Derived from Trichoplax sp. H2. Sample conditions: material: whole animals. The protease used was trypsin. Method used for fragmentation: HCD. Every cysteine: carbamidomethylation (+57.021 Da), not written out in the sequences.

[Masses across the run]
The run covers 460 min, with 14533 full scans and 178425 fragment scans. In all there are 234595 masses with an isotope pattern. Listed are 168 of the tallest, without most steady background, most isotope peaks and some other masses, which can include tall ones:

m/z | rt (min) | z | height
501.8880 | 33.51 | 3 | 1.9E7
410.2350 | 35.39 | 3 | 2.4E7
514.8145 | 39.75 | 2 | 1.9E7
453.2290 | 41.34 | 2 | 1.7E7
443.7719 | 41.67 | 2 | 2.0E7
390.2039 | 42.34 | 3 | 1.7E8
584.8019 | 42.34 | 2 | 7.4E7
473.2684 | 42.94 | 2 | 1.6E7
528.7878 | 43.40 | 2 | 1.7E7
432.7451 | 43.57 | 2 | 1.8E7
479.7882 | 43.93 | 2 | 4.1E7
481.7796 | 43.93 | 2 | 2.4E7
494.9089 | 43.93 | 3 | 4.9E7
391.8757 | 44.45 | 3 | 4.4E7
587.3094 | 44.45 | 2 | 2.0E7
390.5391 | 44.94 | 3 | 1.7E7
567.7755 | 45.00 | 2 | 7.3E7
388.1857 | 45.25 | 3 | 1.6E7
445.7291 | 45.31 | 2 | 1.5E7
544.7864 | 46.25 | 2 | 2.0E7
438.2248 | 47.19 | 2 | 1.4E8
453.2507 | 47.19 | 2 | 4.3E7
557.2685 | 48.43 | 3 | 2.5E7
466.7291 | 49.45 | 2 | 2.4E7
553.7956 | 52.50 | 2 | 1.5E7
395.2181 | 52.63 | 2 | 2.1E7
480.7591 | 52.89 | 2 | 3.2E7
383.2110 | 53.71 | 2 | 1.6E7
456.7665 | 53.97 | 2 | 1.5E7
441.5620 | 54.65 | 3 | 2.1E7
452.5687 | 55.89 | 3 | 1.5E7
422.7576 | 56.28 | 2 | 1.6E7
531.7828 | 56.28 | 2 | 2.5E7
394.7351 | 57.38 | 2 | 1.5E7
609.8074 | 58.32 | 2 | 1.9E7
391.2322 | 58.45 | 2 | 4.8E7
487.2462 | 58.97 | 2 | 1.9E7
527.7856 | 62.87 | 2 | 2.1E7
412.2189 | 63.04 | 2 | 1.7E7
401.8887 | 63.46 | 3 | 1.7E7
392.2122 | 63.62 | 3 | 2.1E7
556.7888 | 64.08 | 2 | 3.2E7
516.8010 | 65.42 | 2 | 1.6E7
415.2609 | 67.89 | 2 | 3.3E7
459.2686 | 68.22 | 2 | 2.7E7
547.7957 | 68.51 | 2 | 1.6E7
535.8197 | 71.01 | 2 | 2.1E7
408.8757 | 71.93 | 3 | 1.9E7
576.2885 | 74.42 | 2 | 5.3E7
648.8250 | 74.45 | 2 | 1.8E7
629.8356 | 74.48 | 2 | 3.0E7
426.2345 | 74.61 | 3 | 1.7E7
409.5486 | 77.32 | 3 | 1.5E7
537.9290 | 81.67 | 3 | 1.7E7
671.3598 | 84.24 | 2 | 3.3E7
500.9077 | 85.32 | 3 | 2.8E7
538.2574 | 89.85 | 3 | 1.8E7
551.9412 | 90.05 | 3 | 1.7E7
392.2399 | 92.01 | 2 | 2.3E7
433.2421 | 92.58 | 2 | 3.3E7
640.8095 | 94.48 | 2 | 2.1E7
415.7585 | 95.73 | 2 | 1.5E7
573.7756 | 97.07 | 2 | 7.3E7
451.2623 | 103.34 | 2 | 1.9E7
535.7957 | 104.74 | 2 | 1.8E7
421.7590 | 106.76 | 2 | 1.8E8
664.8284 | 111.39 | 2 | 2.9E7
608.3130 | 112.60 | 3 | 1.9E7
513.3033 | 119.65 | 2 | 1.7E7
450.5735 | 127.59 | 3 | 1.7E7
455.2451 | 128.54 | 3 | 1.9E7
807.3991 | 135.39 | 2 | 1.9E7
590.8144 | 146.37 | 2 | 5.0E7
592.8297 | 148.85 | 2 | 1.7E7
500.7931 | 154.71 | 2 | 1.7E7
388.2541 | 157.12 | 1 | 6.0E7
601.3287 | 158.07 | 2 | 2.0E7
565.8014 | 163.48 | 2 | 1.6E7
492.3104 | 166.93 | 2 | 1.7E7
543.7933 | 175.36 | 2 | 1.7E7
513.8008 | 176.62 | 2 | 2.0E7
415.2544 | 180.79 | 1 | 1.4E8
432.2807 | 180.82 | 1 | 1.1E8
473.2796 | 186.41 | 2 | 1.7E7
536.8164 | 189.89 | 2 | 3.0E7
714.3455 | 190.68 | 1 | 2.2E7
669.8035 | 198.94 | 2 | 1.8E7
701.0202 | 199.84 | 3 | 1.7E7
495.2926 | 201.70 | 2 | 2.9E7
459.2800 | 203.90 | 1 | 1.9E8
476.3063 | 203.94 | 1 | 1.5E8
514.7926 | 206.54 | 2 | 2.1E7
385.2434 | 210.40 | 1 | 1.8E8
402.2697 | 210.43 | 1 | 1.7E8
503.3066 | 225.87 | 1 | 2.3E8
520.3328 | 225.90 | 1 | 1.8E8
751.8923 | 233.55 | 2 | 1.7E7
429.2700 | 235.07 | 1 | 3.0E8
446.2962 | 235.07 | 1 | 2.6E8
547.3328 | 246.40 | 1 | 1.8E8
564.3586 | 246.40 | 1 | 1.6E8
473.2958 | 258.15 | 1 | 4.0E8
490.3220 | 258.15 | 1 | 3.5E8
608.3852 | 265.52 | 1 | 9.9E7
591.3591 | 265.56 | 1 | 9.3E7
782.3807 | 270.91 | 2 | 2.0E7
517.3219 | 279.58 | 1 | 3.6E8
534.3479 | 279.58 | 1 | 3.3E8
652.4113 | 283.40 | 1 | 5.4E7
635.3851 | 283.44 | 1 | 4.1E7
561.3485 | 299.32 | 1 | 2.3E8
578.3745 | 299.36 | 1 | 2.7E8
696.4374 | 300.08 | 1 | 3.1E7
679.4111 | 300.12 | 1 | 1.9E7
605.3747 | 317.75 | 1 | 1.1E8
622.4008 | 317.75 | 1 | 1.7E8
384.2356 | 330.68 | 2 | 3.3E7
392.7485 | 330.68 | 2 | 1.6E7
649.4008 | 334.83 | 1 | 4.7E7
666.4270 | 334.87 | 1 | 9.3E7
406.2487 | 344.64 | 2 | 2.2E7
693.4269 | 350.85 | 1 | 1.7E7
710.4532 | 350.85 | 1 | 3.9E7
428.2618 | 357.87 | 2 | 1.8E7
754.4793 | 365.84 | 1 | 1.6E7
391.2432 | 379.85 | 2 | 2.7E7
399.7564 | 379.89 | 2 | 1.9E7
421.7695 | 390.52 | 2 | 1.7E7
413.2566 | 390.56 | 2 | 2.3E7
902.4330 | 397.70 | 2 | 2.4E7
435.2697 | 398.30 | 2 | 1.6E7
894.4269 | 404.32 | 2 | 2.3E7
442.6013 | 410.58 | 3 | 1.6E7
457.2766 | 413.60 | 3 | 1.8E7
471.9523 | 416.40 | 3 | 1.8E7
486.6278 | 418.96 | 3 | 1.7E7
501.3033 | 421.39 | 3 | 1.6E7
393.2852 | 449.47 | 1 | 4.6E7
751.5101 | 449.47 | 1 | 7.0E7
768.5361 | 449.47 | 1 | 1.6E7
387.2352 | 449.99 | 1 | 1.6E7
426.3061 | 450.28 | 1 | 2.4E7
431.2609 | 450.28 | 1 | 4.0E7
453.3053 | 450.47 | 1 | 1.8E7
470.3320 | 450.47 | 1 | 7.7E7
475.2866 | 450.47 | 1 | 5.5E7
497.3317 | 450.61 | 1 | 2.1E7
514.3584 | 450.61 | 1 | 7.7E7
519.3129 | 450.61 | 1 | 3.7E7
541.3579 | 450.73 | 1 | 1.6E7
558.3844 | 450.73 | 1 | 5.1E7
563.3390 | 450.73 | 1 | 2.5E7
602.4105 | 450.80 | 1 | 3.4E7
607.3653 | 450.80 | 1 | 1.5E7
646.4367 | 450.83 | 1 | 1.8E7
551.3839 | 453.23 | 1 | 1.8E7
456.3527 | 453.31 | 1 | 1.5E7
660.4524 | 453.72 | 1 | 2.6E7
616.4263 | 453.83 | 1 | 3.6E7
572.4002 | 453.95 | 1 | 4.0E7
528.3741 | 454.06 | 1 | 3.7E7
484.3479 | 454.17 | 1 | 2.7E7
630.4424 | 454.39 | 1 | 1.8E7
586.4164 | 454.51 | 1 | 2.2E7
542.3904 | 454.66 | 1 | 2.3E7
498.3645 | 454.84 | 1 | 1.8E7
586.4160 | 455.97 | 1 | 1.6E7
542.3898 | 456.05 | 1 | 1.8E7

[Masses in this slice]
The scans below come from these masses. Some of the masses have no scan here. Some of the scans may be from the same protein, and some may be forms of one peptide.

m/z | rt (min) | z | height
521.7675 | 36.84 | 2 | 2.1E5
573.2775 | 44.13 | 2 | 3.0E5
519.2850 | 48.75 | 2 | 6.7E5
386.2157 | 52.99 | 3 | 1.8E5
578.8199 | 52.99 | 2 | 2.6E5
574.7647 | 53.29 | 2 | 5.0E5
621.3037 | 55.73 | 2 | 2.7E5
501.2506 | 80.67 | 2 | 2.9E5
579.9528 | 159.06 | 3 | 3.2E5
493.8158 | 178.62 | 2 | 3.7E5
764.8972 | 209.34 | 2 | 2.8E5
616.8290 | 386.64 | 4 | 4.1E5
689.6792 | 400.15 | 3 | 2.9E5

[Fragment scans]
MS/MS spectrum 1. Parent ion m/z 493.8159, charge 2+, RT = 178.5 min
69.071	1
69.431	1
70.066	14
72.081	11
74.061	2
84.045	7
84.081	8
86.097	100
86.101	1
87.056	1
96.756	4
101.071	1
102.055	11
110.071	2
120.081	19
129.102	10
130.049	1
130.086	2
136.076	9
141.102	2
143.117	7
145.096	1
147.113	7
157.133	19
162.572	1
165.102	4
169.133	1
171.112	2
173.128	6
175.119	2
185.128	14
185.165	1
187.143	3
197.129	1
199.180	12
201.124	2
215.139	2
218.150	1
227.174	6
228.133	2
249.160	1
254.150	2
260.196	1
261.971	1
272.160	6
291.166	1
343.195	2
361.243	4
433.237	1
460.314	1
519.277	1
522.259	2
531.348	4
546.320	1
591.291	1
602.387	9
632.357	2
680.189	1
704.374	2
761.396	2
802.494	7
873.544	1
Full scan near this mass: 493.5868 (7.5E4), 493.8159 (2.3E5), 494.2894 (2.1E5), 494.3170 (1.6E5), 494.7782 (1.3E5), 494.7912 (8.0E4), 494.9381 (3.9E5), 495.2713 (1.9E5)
Peak labels:
mz,ion
147.113,y1 +K
260.196,y2 +L
361.243,y3 +T
460.314,y4 +V
531.348,y5 +A
602.387,y6 +A
802.494,y8 +SL
873.544,y9 +A
185.128,b2 +LA
272.160,b3 +S
129.102,y1-H2O
130.086,y1-NH3
254.150,b3-H2O
157.133,a2
143.117,int. AV-CO
171.112,int. AV
173.128,int. SL-CO
187.143,int. TL-CO
197.129,int. TL-H2O
201.124,int. SL
215.139,int. TL
343.195,int. ASLA
72.081,immonium V
74.061,immonium T
84.081,immonium K-NH3
86.097,immonium L/I
Candidates, best first: {"LASLAAVTLK": 0.99}
From: Arf-GAP domain-containing protein (TRIADDRAFT_64381, B3SC19, Trichoplax adhaerens)

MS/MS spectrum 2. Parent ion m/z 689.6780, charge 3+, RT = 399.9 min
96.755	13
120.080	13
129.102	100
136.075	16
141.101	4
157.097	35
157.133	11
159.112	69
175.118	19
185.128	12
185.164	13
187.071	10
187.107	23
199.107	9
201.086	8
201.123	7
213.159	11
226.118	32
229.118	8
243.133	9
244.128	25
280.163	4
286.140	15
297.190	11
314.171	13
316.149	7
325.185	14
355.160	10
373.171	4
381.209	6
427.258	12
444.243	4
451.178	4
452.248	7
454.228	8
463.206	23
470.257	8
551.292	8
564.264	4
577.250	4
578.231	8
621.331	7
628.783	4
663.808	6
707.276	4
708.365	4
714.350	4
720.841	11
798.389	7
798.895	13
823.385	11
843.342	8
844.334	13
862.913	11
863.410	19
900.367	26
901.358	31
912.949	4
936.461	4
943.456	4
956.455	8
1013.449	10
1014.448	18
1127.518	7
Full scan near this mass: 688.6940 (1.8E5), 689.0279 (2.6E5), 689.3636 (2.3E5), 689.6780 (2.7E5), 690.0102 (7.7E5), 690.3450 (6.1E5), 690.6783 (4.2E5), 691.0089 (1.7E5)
Peak labels:
mz,ion
175.118,y1 +R
463.206,y4 +GCA
577.250,y5 +N
843.342,y7 +HE
900.367,y8 +G
1013.449,y9 +I
663.808,y12++ +AEL
798.389,y15++ +GVL
862.913,y16++ +E
157.097,b2 +GV
244.128,b3 +S
226.118,b3-H2O
325.185,b4-H2O
454.228,b5-H2O
129.102,a2
286.140,int. VEG
314.171,int. LAE
316.149,int. SVE
373.171,int. SVEG
798.895,y15++ M+1
863.410,y16++ M+1
Candidates, best first: {"GVSVEGVLAELIGHENGCAR": 0.99}
From: Pyruvate dehydrogenase E1 component subunit alpha (TRIADDRAFT_63947, B3RY46, Trichoplax adhaerens)

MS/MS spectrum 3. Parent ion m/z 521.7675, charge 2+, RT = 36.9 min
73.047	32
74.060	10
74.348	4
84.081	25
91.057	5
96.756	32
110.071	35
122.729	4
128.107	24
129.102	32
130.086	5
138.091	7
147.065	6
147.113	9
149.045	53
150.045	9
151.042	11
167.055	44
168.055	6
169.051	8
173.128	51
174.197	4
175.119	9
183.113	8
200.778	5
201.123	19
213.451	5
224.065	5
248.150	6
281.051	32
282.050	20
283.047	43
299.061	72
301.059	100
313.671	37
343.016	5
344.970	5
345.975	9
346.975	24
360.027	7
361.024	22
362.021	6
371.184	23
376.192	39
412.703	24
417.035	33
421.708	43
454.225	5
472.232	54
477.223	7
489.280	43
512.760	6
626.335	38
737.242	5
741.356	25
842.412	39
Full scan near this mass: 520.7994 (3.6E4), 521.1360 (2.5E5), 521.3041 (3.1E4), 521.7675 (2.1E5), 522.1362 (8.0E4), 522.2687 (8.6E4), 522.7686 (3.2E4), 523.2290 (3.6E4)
Peak labels:
mz,ion
175.119,y1 +R
376.192,y3 +SN
489.280,y4 +L
626.335,y5 +H
313.671,y5++
741.356,y6 +D
371.184,y6++
842.412,y7 +T
421.708,y7++
472.232,y8++ +T
201.123,b2 +VT
412.703,y7-H2O++
183.113,b2-H2O
173.128,a2
512.760,parent-H2O++
74.060,immonium T
110.071,immonium H
Candidates, best first: {"VTTDHLSNR": 0.99}
From: Arf-GAP domain-containing protein (TRIADDRAFT_64381, B3SC19, Trichoplax adhaerens)

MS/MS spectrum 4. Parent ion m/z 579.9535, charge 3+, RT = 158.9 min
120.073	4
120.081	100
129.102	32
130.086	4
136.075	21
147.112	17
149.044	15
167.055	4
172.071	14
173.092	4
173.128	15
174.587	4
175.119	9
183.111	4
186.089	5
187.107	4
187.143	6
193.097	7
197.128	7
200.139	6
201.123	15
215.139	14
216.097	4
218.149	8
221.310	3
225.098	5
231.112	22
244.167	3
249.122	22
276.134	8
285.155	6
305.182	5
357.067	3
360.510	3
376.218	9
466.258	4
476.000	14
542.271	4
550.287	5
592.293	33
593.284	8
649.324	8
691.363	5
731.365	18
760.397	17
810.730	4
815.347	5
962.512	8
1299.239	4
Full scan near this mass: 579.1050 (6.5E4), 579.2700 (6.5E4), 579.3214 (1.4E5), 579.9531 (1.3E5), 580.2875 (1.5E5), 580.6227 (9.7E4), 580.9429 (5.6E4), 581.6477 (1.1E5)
Peak labels:
mz,ion
147.112,y1 +K
218.149,y2 +A
305.182,y3 +S
376.218,y4 +A
592.293,y6 +TD
691.363,y7 +V
962.512,y10 +GLT
550.287,y11++ +H
731.365,y14++ +FQS
129.102,y1-H2O
130.086,y1-NH3
200.139,y2-H2O
201.123,y2-NH3
649.324,y13-NH3++
815.347,b7-H2O
249.122,a2
187.143,int. LT-CO
197.128,int. LT-H2O
215.139,int. LT
216.097,int. QS
225.098,int. SH
276.134,int. FQ
120.081,immonium F
Candidates, best first: {"EFFQSHGLTVTDASAK": 0.99}
From: Arf-GAP domain-containing protein (TRIADDRAFT_64381, B3SC19, Trichoplax adhaerens)

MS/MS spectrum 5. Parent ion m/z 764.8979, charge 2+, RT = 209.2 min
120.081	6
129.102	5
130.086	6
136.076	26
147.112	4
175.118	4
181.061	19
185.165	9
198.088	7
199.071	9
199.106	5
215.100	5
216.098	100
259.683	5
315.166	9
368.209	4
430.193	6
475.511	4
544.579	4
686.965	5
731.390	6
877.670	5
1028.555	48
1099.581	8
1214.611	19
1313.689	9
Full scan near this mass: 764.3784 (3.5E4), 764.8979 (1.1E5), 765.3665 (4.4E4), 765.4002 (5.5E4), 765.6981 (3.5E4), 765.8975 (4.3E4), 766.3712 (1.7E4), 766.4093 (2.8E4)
Peak labels:
mz,ion
147.112,y1 +K
731.390,y6
1028.555,y9 +PSI
1099.581,y10 +A
1214.611,y11 +D
1313.689,y12 +V
216.098,b2 +SQ
315.166,b3 +V
430.193,b4 +D
129.102,y1-H2O
130.086,y1-NH3
198.088,b2-H2O
199.071,b2-NH3
215.100,int. VD
Candidates, best first: {"SQVDAPSIDLDQIK": 0.90}
From: Arf-GAP domain-containing protein (TRIADDRAFT_64381, B3SC19, Trichoplax adhaerens)

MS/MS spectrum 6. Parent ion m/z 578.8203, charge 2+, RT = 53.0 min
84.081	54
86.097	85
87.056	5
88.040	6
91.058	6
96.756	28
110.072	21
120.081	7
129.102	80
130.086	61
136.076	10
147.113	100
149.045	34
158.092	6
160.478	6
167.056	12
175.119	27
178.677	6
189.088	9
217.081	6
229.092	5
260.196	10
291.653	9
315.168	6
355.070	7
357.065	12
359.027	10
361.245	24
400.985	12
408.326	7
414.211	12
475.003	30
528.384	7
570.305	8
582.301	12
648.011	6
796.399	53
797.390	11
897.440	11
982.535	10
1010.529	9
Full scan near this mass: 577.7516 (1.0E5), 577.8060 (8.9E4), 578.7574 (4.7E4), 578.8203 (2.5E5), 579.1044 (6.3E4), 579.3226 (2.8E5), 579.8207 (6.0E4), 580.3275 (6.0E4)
Peak labels:
mz,ion
147.113,y1 +K
260.196,y2 +L
361.245,y3 +T
414.211,b3 +REQ
582.301,b5 +PA
291.653,b5++
796.399,b7 +VD
897.440,b8 +T
1010.529,b9 +L
129.102,y1-H2O
130.086,y1-NH3
982.535,y9-H2O
570.305,parent-NH3++
189.088,int. DT-CO
217.081,int. DT
84.081,immonium K-NH3
86.097,immonium L/I
88.040,immonium D
Candidates, best first: {"REQPAVDTLK": 0.98}
From: Arf-GAP domain-containing protein (TRIADDRAFT_64381, B3SC19, Trichoplax adhaerens)

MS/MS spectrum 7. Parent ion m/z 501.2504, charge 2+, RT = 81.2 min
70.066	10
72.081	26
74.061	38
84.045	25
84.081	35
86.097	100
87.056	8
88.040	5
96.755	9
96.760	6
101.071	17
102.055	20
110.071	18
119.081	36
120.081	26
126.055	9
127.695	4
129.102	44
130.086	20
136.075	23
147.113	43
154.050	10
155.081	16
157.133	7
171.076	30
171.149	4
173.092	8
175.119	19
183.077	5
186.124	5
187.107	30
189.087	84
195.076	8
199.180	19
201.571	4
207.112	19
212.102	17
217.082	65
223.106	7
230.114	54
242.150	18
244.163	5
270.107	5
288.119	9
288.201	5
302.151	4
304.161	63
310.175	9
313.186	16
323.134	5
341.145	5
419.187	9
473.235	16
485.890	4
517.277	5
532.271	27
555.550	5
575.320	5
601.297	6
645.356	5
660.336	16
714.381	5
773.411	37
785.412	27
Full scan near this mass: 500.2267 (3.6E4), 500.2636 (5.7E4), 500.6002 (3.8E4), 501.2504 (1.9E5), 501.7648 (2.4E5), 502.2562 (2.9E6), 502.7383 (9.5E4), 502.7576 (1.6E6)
Peak labels:
mz,ion
147.113,y1 +K
310.175,y2 +Y
473.235,y3 +Y
601.297,y4 +Q
714.381,y5 +L
785.412,y6 +A
217.082,b2 +SE
288.119,b3 +A
129.102,y1-H2O
130.086,y1-NH3
270.107,b3-H2O
189.087,a2
313.186,int. ALQ
84.045,immonium E-H2O
84.081,immonium K-NH3
86.097,immonium L/I
101.071,immonium Q
102.055,immonium E
136.075,immonium Y
Candidates, best first: {"SEALQYYK": 0.99}
From: Pyruvate dehydrogenase E1 component subunit alpha (TRIADDRAFT_63947, B3RY46, Trichoplax adhaerens)

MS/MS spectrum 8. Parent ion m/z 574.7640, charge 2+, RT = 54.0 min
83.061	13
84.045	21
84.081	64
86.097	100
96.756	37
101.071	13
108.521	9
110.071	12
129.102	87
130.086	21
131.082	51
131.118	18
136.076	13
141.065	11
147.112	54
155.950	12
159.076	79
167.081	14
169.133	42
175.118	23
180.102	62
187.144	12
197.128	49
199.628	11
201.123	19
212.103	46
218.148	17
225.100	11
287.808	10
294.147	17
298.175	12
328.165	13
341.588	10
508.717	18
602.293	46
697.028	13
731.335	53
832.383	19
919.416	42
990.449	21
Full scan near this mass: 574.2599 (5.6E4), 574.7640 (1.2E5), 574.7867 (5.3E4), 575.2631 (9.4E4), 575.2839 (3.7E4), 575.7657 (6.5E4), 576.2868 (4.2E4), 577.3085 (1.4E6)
Peak labels:
mz,ion
175.118,y1 +R
602.293,y4 +YYT
731.335,y5 +E
832.383,y6 +T
919.416,y7 +S
990.449,y8 +A
159.076,b2 +AS
141.065,b2-H2O
212.103,b3-H2O
131.082,a2
84.045,immonium E-H2O
136.076,immonium Y
Candidates, best first: {"ASASTEYYTR": 0.99}
From: Pyruvate dehydrogenase E1 component subunit alpha (TRIADDRAFT_63947, B3RY46, Trichoplax adhaerens)

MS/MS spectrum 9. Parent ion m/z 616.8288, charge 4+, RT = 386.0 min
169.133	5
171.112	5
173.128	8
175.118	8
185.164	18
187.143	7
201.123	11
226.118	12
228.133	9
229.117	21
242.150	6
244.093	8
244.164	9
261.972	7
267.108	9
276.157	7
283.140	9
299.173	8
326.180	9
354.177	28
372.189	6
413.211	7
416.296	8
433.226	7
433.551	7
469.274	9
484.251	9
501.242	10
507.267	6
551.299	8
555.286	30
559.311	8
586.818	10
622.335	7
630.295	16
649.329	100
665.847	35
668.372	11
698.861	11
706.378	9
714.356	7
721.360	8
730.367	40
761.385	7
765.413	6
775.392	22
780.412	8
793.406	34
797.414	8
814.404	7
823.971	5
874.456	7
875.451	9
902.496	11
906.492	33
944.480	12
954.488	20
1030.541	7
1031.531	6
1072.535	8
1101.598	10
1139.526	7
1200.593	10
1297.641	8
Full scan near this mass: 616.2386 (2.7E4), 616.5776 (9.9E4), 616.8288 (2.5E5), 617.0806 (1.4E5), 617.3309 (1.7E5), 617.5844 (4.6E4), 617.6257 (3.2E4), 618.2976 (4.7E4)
Peak labels:
mz,ion
416.296,y3 +LRK
902.496,y7
1030.541,y8 +Q
1101.598,y9 +A
551.299,y9++
586.818,y10++ +A
622.335,y11++ +A
665.847,y12++ +S
730.367,y13++ +E
559.311,b5
706.378,b6 +F
793.406,b7 +S
906.492,b8 +I
507.267,y8-NH3++
721.360,y13-H2O++
944.480,y17-H2O++
775.392,b7-H2O
1072.535,b20-H2O++
765.413,a7
Candidates, best first: {"KITTDFSIVESAAAQDEEILRK": 0.99}
From: Arf-GAP domain-containing protein (TRIADDRAFT_64381, B3SC19, Trichoplax adhaerens)

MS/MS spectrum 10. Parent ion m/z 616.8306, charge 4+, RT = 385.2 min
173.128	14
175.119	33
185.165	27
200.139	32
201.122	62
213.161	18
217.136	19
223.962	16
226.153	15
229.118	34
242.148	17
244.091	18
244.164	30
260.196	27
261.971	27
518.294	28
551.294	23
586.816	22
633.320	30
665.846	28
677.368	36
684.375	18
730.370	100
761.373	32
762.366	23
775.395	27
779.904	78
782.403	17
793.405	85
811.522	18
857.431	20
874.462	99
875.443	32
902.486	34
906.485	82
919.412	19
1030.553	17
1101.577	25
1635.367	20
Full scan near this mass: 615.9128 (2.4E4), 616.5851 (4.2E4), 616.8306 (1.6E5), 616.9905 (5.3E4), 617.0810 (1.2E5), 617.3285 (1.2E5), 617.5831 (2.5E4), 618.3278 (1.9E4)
Same precursor as scan 9. Shared peaks include scan 9's b8, y7, y8, y9, y9++, y10++, y12++ and y13++.
Peak labels:
mz,ion
902.486,y7
1030.553,y8 +Q
1101.577,y9 +A
551.294,y9++
586.816,y10++ +A
665.846,y12++ +SA
730.370,y13++ +E
779.904,y14++ +V
793.405,b7
906.485,b8 +I
200.139,y3-NH3++
775.395,b7-H2O
173.128,int. SI-CO
185.165,int. IV-CO
201.122,int. SI
213.161,int. IV
229.118,int. VE
244.091,int. QD
Candidates, best first: {"KITTDFSIVESAAAQDEEILRK": 0.90}
From: Arf-GAP domain-containing protein (TRIADDRAFT_64381, B3SC19, Trichoplax adhaerens)

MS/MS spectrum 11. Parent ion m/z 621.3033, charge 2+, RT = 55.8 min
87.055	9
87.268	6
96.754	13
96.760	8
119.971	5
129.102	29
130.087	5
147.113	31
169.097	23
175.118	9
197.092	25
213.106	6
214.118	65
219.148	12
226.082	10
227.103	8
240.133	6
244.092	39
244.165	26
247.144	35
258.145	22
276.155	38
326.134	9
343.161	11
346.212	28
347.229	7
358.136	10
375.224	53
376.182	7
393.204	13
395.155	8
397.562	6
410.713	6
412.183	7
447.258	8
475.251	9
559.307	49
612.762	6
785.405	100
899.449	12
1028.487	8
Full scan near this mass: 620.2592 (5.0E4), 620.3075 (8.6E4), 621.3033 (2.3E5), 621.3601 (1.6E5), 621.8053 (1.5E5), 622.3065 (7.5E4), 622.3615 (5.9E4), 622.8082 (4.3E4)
Peak labels:
mz,ion
147.113,y1 +K
347.229,y3 +TV
559.307,y5 +PD
785.405,y7 +PE
393.204,y7++
899.449,y8 +N
1028.487,y9 +E
214.118,b2 +VN
343.161,b3 +E
129.102,y1-H2O
130.087,y1-NH3
197.092,b2-NH3
326.134,b3-NH3
226.082,int. NE-H2O
227.103,int. PE
244.092,int. NE
358.136,int. NEN
87.055,immonium N
Candidates, best first: {"VNENPEPDTVK": 0.99}
From: Arf-GAP domain-containing protein (TRIADDRAFT_64381, B3SC19, Trichoplax adhaerens)

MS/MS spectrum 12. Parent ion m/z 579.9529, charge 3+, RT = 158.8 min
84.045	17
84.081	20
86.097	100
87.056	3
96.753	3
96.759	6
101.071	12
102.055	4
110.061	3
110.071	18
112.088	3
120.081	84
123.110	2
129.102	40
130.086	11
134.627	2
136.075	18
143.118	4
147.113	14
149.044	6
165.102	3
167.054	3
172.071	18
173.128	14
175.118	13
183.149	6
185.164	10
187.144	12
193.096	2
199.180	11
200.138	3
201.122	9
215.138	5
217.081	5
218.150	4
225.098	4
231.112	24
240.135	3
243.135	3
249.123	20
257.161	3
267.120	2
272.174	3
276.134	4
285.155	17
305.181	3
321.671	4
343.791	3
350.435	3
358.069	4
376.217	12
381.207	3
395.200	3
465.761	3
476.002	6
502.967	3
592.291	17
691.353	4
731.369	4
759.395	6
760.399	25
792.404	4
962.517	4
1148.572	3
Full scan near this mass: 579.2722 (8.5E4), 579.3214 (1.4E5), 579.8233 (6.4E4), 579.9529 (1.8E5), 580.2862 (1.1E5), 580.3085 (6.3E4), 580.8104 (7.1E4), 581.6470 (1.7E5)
The same precursor as scan 4 and at about the same time. Shared peaks include that scan's y1, y2, y3, y4, y6, y7, y10 and y14++.
Peak labels:
mz,ion
147.113,y1 +K
218.150,y2 +A
305.181,y3 +S
376.217,y4 +A
592.291,y6 +TD
691.353,y7 +V
792.404,y8 +T
962.517,y10 +GL
731.369,y14++
129.102,y1-H2O
130.086,y1-NH3
200.138,y2-H2O
201.122,y2-NH3
102.055,a1
249.123,a2
187.144,int. LT-CO
215.138,int. LT
217.081,int. TD
225.098,int. SH
276.134,int. FQ
395.200,int. SHGL
84.045,immonium E-H2O
84.081,immonium K-NH3
86.097,immonium L/I
101.071,immonium Q
110.071,immonium H
120.081,immonium F
Candidates, best first: {"EFFQSHGLTVTDASAK": 0.99}
From: Arf-GAP domain-containing protein (TRIADDRAFT_64381, B3SC19, Trichoplax adhaerens)

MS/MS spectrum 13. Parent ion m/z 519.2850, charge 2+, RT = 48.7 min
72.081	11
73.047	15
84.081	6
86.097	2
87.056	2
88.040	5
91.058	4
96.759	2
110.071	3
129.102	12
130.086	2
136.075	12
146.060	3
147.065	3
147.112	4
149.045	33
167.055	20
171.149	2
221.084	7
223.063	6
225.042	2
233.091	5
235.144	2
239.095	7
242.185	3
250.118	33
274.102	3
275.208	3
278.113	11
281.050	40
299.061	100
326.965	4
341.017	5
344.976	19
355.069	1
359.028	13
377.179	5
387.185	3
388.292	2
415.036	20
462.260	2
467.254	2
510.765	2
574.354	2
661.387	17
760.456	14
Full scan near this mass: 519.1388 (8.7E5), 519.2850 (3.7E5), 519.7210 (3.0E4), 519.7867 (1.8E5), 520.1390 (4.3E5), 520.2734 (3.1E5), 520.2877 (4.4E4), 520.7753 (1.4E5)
Peak labels:
mz,ion
147.112,y1 +K
275.208,y2 +K
388.292,y3 +L
574.354,y5 +GE
661.387,y6 +S
760.456,y7 +V
462.260,y8++ +Y
278.113,b2 +NY
377.179,b3 +V
129.102,y1-H2O
130.086,y1-NH3
87.056,a1
250.118,a2
510.765,parent-NH3++
274.102,int. SGE
387.185,int. SGEL
72.081,immonium V
84.081,immonium K-NH3
86.097,immonium L/I
136.075,immonium Y
Candidates, best first: {"NYVSGELKK": 0.99}
From: Pyruvate dehydrogenase E1 component subunit alpha (TRIADDRAFT_63947, B3RY46, Trichoplax adhaerens)

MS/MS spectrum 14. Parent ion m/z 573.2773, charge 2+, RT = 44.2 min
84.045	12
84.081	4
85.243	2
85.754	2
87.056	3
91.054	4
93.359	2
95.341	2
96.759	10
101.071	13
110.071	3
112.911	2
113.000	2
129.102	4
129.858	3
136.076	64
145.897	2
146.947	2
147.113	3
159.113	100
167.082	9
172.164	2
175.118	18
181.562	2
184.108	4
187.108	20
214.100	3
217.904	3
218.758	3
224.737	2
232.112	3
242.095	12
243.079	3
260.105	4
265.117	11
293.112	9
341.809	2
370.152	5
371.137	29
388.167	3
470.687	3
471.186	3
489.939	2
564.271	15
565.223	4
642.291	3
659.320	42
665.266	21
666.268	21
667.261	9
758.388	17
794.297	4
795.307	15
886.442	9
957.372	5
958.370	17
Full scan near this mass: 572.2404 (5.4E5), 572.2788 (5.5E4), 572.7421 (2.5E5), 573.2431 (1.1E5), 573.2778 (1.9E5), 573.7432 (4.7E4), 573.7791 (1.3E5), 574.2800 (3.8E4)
Peak labels:
mz,ion
175.118,y1 +R
659.320,y7
758.388,y8 +V
886.442,y9 +Q
260.105,b2 +QM
388.167,b3 +Q
642.291,y7-NH3
242.095,b2-H2O
243.079,b2-NH3
370.152,b3-H2O
371.137,b3-NH3
101.071,a1
232.112,a2
564.271,parent-H2O++
84.045,immonium Q-NH3
87.056,immonium N
Candidates, best first: {"QMQVGGNANAR": 0.90}
From: Arf-GAP domain-containing protein (TRIADDRAFT_64381, B3SC19, Trichoplax adhaerens)

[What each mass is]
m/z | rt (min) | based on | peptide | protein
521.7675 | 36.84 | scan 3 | VTTDHLSNR | Arf-GAP domain-containing protein (B3SC19)
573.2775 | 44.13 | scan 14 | QMQVGGNANAR | Arf-GAP domain-containing protein (B3SC19)
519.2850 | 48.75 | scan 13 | NYVSGELKK | Pyruvate dehydrogenase E1 component subunit alpha (B3RY46)
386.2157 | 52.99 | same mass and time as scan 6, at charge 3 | REQPAVDTLK | Arf-GAP domain-containing protein (B3SC19)
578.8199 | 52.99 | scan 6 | REQPAVDTLK | Arf-GAP domain-containing protein (B3SC19)
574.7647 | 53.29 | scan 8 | ASASTEYYTR | Pyruvate dehydrogenase E1 component subunit alpha (B3RY46)
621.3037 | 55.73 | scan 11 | VNENPEPDTVK | Arf-GAP domain-containing protein (B3SC19)
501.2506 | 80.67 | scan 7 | SEALQYYK | Pyruvate dehydrogenase E1 component subunit alpha (B3RY46)
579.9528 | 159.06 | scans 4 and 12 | EFFQSHGLTVTDASAK | Arf-GAP domain-containing protein (B3SC19)
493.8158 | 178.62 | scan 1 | LASLAAVTLK | Arf-GAP domain-containing protein (B3SC19)
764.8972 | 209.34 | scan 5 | SQVDAPSIDLDQIK | Arf-GAP domain-containing protein (B3SC19)
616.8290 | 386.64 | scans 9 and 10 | KITTDFSIVESAAAQDEEILRK | Arf-GAP domain-containing protein (B3SC19)
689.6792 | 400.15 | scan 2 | GVSVEGVLAELIGHENGCAR | Pyruvate dehydrogenase E1 component subunit alpha (B3RY46)

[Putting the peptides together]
- Scans 1, 3, 4, 5, 6, 9, 10, 11, 12 and 14: 8 peptides of Arf-GAP domain-containing protein (TRIADDRAFT_64381, B3SC19, Trichoplax adhaerens). These scans cover residues 80-106, 119-128, 177-185, 191-211, 254-275 and 476-489 of its 569 residues.
- Scans 2, 7, 8 and 13: 4 peptides of Pyruvate dehydrogenase E1 component subunit alpha (TRIADDRAFT_63947, B3RY46, Trichoplax adhaerens). These scans cover residues 56-63, 125-144, 233-242 and 341-349 of its 389 residues.